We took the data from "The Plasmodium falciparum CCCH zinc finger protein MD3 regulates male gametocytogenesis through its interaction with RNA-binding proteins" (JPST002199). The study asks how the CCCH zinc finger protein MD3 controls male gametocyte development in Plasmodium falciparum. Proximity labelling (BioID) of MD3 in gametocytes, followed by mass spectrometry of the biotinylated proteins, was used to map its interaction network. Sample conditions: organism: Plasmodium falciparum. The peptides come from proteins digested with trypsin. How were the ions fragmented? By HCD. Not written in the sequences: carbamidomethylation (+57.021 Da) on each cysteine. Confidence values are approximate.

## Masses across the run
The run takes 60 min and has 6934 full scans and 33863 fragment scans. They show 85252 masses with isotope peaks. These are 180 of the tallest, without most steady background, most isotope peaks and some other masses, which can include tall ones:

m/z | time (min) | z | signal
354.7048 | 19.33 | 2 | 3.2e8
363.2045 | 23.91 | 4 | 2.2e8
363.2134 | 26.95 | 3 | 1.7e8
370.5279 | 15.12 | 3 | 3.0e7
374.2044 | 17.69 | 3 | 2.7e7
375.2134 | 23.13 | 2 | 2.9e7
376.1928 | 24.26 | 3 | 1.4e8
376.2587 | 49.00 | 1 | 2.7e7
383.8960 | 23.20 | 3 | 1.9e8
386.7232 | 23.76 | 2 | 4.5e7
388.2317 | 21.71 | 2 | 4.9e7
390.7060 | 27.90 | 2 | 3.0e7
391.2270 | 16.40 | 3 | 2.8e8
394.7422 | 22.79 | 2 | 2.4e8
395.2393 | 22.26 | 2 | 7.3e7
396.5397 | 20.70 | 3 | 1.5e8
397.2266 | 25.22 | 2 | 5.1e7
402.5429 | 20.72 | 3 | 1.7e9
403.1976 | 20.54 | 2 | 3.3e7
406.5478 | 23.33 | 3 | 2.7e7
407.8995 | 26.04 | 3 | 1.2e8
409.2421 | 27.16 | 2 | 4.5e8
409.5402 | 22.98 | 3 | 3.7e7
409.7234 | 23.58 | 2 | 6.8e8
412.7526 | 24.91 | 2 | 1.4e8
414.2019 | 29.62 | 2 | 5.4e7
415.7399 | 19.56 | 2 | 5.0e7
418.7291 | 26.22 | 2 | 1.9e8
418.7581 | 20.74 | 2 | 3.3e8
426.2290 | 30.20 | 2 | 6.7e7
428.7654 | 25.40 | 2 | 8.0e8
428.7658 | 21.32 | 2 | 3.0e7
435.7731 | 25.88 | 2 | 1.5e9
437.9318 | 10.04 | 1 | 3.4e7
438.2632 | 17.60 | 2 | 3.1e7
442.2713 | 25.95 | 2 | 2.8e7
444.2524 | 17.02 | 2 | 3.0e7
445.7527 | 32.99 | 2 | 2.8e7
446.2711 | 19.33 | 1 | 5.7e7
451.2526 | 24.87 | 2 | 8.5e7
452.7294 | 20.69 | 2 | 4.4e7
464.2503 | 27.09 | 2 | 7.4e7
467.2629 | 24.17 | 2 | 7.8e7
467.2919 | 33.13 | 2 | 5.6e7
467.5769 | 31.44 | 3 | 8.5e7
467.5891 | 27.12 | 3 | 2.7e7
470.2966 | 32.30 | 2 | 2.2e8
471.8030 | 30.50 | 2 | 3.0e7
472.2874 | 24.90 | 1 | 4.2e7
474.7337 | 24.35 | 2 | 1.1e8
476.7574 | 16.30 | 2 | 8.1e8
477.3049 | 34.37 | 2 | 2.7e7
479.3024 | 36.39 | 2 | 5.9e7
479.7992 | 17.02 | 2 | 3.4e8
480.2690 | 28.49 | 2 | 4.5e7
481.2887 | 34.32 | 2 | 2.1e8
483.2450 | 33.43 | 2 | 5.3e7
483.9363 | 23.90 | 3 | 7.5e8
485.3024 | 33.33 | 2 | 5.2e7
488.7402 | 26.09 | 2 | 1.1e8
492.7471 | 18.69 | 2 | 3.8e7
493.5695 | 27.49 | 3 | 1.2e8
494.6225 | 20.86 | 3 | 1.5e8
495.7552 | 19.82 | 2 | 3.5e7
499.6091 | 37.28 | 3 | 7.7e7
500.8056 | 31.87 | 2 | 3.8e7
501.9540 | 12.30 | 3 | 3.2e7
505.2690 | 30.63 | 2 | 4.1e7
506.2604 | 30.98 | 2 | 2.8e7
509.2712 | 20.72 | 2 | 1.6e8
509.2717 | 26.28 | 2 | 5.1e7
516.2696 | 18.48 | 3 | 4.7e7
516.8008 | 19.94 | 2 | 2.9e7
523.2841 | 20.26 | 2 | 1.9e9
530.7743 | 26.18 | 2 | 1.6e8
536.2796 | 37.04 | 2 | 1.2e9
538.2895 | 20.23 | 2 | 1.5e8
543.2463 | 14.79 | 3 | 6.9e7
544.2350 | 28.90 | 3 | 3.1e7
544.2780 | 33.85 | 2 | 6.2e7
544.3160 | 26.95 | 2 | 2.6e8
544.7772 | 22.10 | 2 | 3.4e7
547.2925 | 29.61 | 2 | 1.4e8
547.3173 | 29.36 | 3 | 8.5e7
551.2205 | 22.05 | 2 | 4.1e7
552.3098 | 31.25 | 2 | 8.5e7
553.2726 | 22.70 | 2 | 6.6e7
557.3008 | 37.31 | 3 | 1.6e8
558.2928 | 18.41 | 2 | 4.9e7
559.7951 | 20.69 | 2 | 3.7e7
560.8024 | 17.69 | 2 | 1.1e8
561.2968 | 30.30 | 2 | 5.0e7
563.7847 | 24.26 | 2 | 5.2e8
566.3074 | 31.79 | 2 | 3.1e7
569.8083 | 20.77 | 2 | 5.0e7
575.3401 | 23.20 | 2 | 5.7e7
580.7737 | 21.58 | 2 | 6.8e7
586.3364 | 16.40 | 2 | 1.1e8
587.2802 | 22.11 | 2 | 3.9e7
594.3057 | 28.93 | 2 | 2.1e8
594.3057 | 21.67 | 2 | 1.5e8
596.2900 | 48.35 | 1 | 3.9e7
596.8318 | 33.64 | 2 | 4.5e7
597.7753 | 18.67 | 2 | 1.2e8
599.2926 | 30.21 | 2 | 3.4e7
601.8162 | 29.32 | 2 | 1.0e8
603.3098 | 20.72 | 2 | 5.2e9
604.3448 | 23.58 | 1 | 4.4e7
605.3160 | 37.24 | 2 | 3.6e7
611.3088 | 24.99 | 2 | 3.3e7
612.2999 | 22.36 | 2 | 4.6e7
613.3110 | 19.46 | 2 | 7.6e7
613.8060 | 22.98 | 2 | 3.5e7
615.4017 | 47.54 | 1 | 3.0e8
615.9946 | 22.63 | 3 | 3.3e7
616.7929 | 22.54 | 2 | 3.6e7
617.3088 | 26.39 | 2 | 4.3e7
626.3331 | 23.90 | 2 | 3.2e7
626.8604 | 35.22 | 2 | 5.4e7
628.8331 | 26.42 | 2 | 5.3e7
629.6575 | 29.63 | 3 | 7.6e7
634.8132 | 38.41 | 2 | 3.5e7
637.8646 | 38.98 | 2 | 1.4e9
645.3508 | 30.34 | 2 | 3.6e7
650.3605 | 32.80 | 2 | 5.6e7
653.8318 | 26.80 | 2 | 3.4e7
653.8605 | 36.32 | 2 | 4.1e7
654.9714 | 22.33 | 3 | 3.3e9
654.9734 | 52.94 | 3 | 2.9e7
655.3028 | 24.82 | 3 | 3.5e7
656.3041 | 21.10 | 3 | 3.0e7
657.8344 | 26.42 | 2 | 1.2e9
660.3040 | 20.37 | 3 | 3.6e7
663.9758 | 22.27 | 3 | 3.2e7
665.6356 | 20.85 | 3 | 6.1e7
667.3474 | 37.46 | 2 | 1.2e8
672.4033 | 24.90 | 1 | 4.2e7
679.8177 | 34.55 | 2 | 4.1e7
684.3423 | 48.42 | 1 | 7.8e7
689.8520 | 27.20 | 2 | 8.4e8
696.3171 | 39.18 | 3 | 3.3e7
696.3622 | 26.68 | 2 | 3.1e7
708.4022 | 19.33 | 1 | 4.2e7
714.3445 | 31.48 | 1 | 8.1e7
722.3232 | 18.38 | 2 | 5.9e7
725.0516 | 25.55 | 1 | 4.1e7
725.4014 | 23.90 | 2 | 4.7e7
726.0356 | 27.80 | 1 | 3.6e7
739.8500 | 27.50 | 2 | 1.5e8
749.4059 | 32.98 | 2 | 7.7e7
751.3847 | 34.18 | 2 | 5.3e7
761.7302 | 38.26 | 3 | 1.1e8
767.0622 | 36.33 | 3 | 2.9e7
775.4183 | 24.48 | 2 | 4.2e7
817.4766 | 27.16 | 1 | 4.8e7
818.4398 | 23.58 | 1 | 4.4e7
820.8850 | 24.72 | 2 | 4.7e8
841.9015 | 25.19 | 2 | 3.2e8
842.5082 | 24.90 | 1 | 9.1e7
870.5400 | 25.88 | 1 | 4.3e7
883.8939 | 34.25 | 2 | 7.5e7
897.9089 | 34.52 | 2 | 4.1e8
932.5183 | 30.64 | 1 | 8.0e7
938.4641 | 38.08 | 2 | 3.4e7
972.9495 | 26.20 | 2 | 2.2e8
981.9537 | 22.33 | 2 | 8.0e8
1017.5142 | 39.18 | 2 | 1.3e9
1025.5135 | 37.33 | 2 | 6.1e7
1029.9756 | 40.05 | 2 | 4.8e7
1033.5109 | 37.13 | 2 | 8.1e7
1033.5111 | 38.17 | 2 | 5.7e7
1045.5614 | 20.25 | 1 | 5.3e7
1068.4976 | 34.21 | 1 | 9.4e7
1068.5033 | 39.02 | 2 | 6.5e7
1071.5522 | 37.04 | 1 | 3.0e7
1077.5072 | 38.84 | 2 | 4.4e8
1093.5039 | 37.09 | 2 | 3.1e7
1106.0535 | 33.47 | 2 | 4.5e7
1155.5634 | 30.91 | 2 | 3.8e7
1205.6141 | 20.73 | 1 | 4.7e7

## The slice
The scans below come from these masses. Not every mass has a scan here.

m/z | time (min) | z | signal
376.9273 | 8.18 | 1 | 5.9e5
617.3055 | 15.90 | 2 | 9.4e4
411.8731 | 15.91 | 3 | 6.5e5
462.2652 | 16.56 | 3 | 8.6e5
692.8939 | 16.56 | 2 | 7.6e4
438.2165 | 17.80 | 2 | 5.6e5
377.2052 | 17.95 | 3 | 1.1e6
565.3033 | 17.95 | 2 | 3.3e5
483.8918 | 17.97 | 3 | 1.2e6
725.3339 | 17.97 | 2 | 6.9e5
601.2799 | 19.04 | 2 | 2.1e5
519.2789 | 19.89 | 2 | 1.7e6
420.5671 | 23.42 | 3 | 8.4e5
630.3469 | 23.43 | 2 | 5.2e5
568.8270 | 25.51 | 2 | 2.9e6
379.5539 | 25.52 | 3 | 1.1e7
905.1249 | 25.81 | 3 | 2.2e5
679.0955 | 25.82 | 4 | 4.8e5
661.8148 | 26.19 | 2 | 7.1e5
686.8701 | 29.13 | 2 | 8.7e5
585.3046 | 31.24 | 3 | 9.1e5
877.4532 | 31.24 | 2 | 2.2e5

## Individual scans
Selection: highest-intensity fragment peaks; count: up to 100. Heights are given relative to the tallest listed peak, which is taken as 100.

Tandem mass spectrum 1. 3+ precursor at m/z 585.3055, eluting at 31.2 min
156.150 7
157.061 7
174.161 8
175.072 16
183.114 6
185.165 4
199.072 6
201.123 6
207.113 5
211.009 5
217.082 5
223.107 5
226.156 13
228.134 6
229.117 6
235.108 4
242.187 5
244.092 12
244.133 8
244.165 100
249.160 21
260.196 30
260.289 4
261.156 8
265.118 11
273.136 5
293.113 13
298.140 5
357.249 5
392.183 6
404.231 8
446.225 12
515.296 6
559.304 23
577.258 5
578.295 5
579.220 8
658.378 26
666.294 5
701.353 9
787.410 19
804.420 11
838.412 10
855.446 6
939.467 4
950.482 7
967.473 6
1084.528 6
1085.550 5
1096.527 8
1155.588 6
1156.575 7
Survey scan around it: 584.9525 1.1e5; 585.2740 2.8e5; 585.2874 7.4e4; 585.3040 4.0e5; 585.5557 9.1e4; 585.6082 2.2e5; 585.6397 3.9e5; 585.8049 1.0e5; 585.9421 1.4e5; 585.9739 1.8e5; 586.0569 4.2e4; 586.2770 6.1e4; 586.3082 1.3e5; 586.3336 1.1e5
Putative peptide: FKQISEAYEVLSDPK
Posterior probability: 99%
Other contenders: nothing close
What each peak is: internal IS-H2O = 183.114 | internal SE-H2O = 199.072 | internal IS = 201.123 | internal AY-CO = 207.113 | internal SE = 217.082 | y2-H2O = 226.156 | internal EV = 229.117 | internal AY = 235.108 | y2 = 244.165 | internal YE-CO = 265.118 | internal YE = 293.113 | internal YEV = 392.183 | b3 = 404.231 | y4 = 446.225 | y5 = 559.304 | y6 = 658.378 | y7 = 787.410 | b7 = 804.420 | y8 = 950.482 | b8 = 967.473 | b9 = 1096.527

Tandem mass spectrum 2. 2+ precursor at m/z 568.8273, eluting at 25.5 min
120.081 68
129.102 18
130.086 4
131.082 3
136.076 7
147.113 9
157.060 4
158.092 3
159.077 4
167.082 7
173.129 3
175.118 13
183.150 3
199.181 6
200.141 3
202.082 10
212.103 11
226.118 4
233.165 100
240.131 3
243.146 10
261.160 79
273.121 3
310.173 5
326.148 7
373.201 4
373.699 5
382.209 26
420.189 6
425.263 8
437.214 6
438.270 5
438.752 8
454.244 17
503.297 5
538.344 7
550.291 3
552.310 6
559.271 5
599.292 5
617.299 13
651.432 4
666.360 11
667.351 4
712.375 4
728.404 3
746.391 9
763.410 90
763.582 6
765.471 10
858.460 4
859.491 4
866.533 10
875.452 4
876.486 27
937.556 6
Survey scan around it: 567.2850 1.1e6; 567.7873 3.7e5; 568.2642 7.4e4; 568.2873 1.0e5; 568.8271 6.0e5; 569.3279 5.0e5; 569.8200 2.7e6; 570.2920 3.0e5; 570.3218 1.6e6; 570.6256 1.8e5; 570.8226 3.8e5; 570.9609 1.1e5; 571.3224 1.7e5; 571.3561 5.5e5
Putative peptide: FLLPNNKYK
Posterior probability: 99%
Other contenders: nothing close
What each peak is: imm. F = 120.081 | y1-H2O = 129.102 | y1-NH3 = 130.086 | imm. Y = 136.076 | y1 = 147.113 | internal PN = 212.103 | a2 = 233.165 | b2-H2O = 243.146 | b2 = 261.160 | y2 = 310.173 | internal PNN = 326.148 | y6-NH3^2 = 373.699 | y6^2 = 382.209 | y3 = 438.270 | y7^2 = 438.752 | internal PNNK = 454.244 | y4 = 552.310 | internal PNNKY = 617.299 | y5 = 666.360 | y6-NH3 = 746.391 | y6 = 763.410 | y7 = 876.486
Looks chimeric with: SNATNLIHIR (2+, m/z 569.82): y1 = 175.118 | b2 = 202.082 | b3 = 273.121 | y3 = 425.263 | y4 = 538.344 | y5 = 651.432 | y6 = 765.471 | y8 = 937.556

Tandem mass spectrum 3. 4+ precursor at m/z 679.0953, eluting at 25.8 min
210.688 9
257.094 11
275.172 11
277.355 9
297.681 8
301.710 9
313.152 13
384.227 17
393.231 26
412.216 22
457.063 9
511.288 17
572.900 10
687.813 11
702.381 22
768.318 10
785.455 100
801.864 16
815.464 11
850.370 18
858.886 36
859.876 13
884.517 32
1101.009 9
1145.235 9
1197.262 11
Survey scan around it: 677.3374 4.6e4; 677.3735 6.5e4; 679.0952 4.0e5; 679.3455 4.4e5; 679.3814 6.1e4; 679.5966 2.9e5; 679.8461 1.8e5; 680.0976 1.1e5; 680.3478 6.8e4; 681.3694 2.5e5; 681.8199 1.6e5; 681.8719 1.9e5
Putative peptide: KKEEGMDNTINNNNNIVPTNVVQK
Posterior probability: 90%
Other contenders: nothing close
What each peak is: y2 = 275.172 | internal PTN = 313.152 | y7-H2O^2 = 384.227 | y7^2 = 393.231 | internal PTNVV = 511.288 | b12^2 = 687.813 | y7 = 785.455 | b14^2 = 801.864 | b15-NH3^2 = 850.370 | b15^2 = 858.886 | y8 = 884.517

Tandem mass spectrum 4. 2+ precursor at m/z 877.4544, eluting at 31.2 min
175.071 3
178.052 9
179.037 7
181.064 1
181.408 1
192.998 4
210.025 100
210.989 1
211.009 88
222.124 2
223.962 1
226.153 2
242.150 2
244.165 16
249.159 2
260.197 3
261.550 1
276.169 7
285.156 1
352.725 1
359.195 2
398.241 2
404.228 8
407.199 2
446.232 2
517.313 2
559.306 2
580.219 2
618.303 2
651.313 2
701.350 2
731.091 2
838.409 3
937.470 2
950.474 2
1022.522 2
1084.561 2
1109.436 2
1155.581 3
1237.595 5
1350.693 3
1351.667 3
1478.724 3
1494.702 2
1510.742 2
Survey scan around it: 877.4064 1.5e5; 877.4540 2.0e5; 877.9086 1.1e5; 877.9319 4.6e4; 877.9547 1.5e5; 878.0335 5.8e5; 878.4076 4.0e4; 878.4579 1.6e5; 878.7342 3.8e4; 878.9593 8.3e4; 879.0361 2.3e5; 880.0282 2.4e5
The same neutral mass as scan 1, at another charge and at about the same time. Shared peaks include that scan's b3, y2, y4, y5 and y8.
Putative peptide: FKQISEAYEVLSDPK
Posterior probability: 99%
Other contenders: nothing close
What each peak is: y2-H2O = 226.153 | y2 = 244.165 | b2 = 276.169 | y3 = 359.195 | b3 = 404.228 | y4 = 446.232 | b4 = 517.313 | y5 = 559.306 | y8 = 950.474 | y11 = 1237.595 | y12 = 1350.693 | y13 = 1478.724 | b13 = 1510.742

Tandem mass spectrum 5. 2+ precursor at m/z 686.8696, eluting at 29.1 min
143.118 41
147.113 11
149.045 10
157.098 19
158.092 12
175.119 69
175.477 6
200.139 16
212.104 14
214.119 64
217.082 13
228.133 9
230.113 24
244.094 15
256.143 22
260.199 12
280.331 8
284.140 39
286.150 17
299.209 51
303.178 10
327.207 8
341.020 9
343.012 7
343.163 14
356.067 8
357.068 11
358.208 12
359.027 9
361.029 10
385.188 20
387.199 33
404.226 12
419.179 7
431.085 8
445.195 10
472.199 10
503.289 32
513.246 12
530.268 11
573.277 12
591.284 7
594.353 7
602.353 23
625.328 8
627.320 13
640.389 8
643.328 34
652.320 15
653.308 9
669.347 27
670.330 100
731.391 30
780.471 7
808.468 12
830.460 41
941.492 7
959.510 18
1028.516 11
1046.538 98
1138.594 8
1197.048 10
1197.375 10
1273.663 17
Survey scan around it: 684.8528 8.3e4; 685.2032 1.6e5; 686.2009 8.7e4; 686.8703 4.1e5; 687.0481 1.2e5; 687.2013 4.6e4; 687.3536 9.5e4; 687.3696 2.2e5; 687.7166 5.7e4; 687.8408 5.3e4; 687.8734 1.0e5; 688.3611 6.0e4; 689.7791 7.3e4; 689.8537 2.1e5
Putative peptide: VGGISEVEVNEIK
Posterior probability: 99%
Other contenders: nothing close
What each peak is: y1 = 147.113 | b2 = 157.098 | b3 = 214.119 | internal GGI = 228.133 | y2 = 260.199 | a4 = 299.209 | b4 = 327.207 | internal EVN = 343.163 | internal SEVE = 445.195 | y4 = 503.289 | y5 = 602.353 | y6 = 731.391 | y7 = 830.460 | y8-H2O = 941.492 | y8 = 959.510 | y9-H2O = 1028.516 | y9 = 1046.538 | y12 = 1273.663

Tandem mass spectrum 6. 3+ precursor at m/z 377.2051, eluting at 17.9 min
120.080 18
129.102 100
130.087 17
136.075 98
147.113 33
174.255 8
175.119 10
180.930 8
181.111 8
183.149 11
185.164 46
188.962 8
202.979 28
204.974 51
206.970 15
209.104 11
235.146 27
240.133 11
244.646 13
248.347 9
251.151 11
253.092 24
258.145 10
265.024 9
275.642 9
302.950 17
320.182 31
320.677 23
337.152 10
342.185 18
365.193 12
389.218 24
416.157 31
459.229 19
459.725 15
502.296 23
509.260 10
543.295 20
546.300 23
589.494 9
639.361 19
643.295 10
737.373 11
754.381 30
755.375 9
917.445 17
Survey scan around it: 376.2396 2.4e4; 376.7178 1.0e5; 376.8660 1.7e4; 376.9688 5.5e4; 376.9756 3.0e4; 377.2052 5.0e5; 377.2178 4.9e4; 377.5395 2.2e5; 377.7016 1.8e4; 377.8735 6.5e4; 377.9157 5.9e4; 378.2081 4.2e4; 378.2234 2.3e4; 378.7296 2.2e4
Putative peptide: IVYDHINQK
Posterior probability: 99%
Other contenders: nothing close
What each peak is: y1-H2O = 129.102 | y1-NH3 = 130.087 | imm. Y = 136.075 | y1 = 147.113 | a2 = 185.164 | y2-NH3 = 258.145 | y5^2 = 320.182 | internal HIN = 365.193 | y3 = 389.218 | internal YDH = 416.157 | y7^2 = 459.229 | y4 = 502.296 | y5 = 639.361 | y6 = 754.381 | y7 = 917.445

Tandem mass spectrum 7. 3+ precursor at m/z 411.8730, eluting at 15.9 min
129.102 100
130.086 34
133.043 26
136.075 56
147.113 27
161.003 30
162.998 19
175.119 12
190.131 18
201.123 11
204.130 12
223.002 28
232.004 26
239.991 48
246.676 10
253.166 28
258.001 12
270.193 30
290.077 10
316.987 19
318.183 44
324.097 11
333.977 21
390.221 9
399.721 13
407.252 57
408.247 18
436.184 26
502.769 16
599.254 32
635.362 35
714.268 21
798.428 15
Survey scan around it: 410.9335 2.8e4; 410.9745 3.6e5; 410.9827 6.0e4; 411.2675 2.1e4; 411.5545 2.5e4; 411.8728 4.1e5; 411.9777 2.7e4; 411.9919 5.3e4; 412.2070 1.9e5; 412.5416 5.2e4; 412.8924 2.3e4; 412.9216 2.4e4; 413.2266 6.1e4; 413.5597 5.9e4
Putative peptide: LRHLDYCEK
Posterior probability: 99%
Other contenders: nothing close
What each peak is: y1-H2O = 129.102 | y1-NH3 = 130.086 | imm. C(cam) = 133.043 | imm. Y = 136.075 | y1 = 147.113 | b3^2 = 204.130 | b2-NH3 = 253.166 | b2 = 270.193 | b5^2 = 318.183 | b3-NH3 = 390.221 | b6^2 = 399.721 | b3 = 407.252 | y3 = 436.184 | y4 = 599.254 | b5 = 635.362 | y5 = 714.268 | b6 = 798.428

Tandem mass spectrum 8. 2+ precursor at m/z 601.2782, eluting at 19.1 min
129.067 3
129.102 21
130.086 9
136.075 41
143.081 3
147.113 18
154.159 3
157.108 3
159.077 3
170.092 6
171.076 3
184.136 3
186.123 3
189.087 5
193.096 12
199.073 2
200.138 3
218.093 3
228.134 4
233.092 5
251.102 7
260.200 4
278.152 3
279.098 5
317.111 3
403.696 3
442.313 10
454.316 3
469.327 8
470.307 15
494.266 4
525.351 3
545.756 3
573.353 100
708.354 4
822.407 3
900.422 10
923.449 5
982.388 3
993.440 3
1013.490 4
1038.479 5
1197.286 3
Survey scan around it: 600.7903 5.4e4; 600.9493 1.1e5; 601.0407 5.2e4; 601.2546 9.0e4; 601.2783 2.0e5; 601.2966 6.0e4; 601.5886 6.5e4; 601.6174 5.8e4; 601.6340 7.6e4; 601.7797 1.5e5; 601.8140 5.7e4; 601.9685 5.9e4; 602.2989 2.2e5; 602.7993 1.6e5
Putative peptide: YDTNGNYNIK
Posterior probability: 99%
Other contenders: nothing close
What each peak is: y1-H2O = 129.102 | y1-NH3 = 130.086 | imm. Y = 136.075 | y1 = 147.113 | a2 = 251.102 | y2 = 260.200 | b2 = 279.098 | y6 = 708.354 | y7 = 822.407 | y8 = 923.449 | y9 = 1038.479

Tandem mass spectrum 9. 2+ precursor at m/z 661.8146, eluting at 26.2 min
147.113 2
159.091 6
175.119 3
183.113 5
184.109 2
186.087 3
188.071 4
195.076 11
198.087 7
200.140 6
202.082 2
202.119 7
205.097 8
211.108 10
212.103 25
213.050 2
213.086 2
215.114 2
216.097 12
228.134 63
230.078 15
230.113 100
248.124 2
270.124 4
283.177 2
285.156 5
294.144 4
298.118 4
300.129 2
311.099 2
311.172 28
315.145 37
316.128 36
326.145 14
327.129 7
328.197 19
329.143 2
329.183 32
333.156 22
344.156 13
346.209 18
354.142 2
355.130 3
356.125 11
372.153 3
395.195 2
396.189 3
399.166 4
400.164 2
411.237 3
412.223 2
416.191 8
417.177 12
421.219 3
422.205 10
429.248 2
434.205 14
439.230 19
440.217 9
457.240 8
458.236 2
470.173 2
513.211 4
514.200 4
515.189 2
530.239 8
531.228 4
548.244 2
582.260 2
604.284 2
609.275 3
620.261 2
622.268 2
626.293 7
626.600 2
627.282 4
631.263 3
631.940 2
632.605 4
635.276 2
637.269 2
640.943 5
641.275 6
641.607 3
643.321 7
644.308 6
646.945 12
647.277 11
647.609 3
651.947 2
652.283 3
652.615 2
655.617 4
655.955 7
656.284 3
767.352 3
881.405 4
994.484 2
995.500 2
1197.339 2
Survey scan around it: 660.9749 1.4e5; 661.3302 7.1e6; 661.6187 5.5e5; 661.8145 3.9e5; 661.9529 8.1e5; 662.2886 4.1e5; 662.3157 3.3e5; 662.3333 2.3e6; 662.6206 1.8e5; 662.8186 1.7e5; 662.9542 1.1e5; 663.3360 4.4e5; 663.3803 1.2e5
Putative peptide: DNVINYNDIDK
Posterior probability: 90%
Other contenders: nothing close
What each peak is: y1 = 147.113 | a2 = 202.082 | b2-NH3 = 213.050 | b2 = 230.078 | b3 = 329.143 | y5 = 604.284 | y6 = 767.352 | y7 = 881.405 | y8 = 994.484

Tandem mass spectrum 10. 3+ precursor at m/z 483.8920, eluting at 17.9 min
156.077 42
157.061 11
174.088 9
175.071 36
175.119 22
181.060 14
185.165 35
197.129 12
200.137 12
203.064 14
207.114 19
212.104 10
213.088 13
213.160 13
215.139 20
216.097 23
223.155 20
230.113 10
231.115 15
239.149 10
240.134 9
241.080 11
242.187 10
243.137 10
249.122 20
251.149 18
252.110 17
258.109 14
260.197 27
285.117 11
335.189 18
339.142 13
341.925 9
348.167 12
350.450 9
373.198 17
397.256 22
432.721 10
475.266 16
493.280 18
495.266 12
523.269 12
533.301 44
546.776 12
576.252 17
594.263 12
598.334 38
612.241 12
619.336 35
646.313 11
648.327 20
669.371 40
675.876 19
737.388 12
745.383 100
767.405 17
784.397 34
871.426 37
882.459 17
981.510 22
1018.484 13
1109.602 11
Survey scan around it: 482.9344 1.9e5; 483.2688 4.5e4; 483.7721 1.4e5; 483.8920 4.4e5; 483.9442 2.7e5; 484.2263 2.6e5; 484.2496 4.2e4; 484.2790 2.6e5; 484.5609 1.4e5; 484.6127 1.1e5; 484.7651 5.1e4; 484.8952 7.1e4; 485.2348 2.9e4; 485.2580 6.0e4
Putative peptide: SSQEFSDASNHIK
Posterior probability: 99%
Other contenders: nothing close
What each peak is: b2-H2O = 157.061 | b2 = 175.071 | y2-H2O = 242.187 | y2 = 260.197 | b3-H2O = 285.117 | y6^2 = 335.189 | internal SNH = 339.142 | y3 = 397.256 | y5 = 598.334 | y6 = 669.371 | y7 = 784.397 | y8 = 871.426 | y9 = 1018.484
Looks chimeric with: VLKQVHPDTGISR (3+, m/z 483.94): y1 = 175.119 | b2 = 213.160 | y5 = 533.301 | y6 = 648.327 | y7 = 745.383 | y9 = 981.510

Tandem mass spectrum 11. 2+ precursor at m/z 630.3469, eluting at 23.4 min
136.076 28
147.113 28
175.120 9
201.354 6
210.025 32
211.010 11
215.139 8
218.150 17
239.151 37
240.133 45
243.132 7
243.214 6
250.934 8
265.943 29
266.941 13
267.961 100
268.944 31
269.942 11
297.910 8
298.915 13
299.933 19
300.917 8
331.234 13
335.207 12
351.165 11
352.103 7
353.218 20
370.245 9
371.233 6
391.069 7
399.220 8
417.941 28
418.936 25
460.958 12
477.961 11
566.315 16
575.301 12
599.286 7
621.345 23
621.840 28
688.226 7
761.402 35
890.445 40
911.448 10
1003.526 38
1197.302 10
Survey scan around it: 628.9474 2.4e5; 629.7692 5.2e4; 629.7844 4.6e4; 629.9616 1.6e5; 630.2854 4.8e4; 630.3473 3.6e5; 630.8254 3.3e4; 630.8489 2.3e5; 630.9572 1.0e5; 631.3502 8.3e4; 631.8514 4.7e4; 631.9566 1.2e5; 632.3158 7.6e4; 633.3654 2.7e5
Putative peptide: QKIESVEDLAK
Posterior probability: 99%
Other contenders: nothing close
What each peak is: y1 = 147.113 | internal IE-CO = 215.139 | y2 = 218.150 | b2-H2O = 239.151 | b2-NH3 = 240.133 | internal IE = 243.132 | y3 = 331.234 | b3-NH3 = 353.218 | b3 = 370.245 | y10^2 = 566.315 | y5 = 575.301 | precursor-H2O^2 = 621.345 | y7 = 761.402 | y8 = 890.445 | b8-H2O = 911.448 | y9 = 1003.526

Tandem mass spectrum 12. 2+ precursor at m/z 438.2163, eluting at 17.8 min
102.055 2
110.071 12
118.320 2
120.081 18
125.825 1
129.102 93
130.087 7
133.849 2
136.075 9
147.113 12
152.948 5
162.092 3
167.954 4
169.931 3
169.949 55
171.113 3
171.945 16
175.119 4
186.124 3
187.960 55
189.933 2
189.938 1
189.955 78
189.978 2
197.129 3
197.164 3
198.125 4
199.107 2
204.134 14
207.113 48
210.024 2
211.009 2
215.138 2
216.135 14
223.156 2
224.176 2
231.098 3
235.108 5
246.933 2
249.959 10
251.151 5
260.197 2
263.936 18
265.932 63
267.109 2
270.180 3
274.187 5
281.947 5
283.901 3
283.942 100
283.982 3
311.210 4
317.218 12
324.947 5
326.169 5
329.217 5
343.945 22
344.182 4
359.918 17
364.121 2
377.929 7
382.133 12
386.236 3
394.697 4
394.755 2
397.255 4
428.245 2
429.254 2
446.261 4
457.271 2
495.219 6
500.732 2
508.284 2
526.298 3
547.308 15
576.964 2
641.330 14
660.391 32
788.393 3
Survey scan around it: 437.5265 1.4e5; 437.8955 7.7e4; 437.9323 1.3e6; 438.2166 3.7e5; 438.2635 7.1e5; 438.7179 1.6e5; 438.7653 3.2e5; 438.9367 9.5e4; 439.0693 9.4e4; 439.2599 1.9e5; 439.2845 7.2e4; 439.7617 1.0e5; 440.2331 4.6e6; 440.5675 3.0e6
Putative peptide: SFDEHLK
Posterior probability: 90%
Other contenders: nothing close
What each peak is: imm. E = 102.055 | imm. H = 110.071 | imm. F = 120.081 | y1-H2O = 129.102 | y1-NH3 = 130.087 | y1 = 147.113 | a2 = 207.113 | b2 = 235.108 | y2 = 260.197 | y6^2 = 394.697 | y3 = 397.255 | y4-H2O = 508.284 | y4 = 526.298 | y5 = 641.330 | y6 = 788.393
Looks chimeric with: SKLTELGK (2+, m/z 438.26): y2 = 204.134 | b2 = 216.135 | y3 = 317.218 | b3 = 329.217 | y4 = 446.261 | y5 = 547.308 | y6 = 660.391

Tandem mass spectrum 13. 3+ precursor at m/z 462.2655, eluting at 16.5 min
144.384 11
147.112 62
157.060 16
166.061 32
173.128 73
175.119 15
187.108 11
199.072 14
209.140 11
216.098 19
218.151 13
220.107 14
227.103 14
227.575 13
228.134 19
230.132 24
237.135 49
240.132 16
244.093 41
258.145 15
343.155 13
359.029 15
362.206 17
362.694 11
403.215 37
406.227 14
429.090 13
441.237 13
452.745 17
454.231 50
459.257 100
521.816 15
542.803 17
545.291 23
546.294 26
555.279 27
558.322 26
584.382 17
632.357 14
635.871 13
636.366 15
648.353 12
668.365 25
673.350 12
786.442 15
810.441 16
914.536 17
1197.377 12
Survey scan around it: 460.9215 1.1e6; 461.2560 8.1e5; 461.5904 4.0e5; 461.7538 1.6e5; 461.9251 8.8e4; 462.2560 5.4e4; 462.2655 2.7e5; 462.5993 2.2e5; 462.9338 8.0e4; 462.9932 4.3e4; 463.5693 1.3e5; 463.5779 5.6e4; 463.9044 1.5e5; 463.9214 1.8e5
Putative peptide: NEVKKLDVPSQK
Posterior probability: 99%
Other contenders: nothing close
What each peak is: y1 = 147.112 | a2 = 216.098 | y4^2 = 230.132 | b2 = 244.093 | y2-NH3 = 258.145 | b3 = 343.155 | y3 = 362.206 | b4-NH3 = 454.231 | y4 = 459.257 | y9^2 = 521.816 | y5 = 558.322 | y11^2 = 635.871 | y6 = 673.350 | y7 = 786.442 | b7-NH3 = 810.441 | y8 = 914.536

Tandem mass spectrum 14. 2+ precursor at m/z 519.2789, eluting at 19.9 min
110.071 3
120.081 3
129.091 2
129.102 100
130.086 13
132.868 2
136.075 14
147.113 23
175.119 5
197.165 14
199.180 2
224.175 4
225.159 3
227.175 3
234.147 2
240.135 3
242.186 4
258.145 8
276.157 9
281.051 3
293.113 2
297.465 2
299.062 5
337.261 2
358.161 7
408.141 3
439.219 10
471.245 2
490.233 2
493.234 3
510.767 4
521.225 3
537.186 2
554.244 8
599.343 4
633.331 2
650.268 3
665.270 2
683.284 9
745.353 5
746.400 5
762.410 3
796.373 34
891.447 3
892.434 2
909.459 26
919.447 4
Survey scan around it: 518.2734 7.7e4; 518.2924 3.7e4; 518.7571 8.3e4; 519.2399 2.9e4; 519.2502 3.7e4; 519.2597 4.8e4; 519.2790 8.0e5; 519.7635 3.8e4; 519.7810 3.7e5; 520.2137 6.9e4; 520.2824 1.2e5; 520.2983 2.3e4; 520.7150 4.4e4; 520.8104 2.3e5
Putative peptide: KLLEDYEK
Posterior probability: 99%
Other contenders: nothing close
What each peak is: y1-H2O = 129.102 | y1-NH3 = 130.086 | imm. Y = 136.075 | y1 = 147.113 | internal LL-CO = 199.180 | b2-H2O = 224.175 | b2-NH3 = 225.159 | internal LL = 227.175 | b4-NH3^2 = 234.147 | b2 = 242.186 | y2-H2O = 258.145 | y2 = 276.157 | internal YE = 293.113 | b3-H2O = 337.261 | internal LED = 358.161 | internal EDY = 408.141 | y3 = 439.219 | internal LLED = 471.245 | precursor-NH3^2 = 510.767 | internal LEDY = 521.225 | internal EDYE = 537.186 | y4 = 554.244 | b5 = 599.343 | y5-H2O = 665.270 | y5 = 683.284 | b6 = 762.410 | y6 = 796.373 | b7 = 891.447 | y7-NH3 = 892.434 | y7 = 909.459

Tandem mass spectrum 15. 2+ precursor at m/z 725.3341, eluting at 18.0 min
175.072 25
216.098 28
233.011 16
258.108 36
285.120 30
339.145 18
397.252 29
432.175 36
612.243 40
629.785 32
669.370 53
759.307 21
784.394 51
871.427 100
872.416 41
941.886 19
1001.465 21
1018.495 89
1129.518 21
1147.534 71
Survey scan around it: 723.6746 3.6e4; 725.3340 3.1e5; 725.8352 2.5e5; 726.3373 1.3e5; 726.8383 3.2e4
The same neutral mass as scan 10, at another charge and at about the same time. The peaks in common include that scan's b2, y3, y6, y7, y8 and y9.
Putative peptide: SSQEFSDASNHIK
Posterior probability: 99%
Other contenders: nothing close
What each peak is: b2 = 175.072 | internal SQ = 216.098 | internal QE = 258.108 | b3-H2O = 285.120 | y3 = 397.252 | b4 = 432.175 | y11-NH3^2 = 629.785 | y6 = 669.370 | y7 = 784.394 | y8 = 871.427 | y9-NH3 = 1001.465 | y9 = 1018.495 | y10-H2O = 1129.518 | y10 = 1147.534

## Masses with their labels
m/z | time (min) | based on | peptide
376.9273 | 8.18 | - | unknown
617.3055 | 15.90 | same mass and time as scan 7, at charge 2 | LRHLDYCEK
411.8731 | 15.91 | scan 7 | LRHLDYCEK
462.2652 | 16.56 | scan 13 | NEVKKLDVPSQK
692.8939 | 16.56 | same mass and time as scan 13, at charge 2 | NEVKKLDVPSQK
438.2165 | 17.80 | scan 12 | SFDEHLK
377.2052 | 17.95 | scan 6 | IVYDHINQK
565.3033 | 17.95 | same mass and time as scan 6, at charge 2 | IVYDHINQK
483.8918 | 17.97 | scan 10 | SSQEFSDASNHIK
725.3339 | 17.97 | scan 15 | SSQEFSDASNHIK
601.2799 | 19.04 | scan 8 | YDTNGNYNIK
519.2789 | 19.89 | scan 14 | KLLEDYEK
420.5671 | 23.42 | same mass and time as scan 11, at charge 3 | QKIESVEDLAK
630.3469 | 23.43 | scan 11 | QKIESVEDLAK
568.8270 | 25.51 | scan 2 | FLLPNNKYK
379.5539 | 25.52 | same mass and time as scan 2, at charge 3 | FLLPNNKYK
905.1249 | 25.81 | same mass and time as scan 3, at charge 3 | KKEEGMDNTINNNNNIVPTNVVQK
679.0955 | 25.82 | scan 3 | KKEEGMDNTINNNNNIVPTNVVQK
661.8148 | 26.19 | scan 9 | DNVINYNDIDK
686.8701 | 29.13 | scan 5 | VGGISEVEVNEIK
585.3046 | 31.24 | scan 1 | FKQISEAYEVLSDPK
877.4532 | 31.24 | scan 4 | FKQISEAYEVLSDPK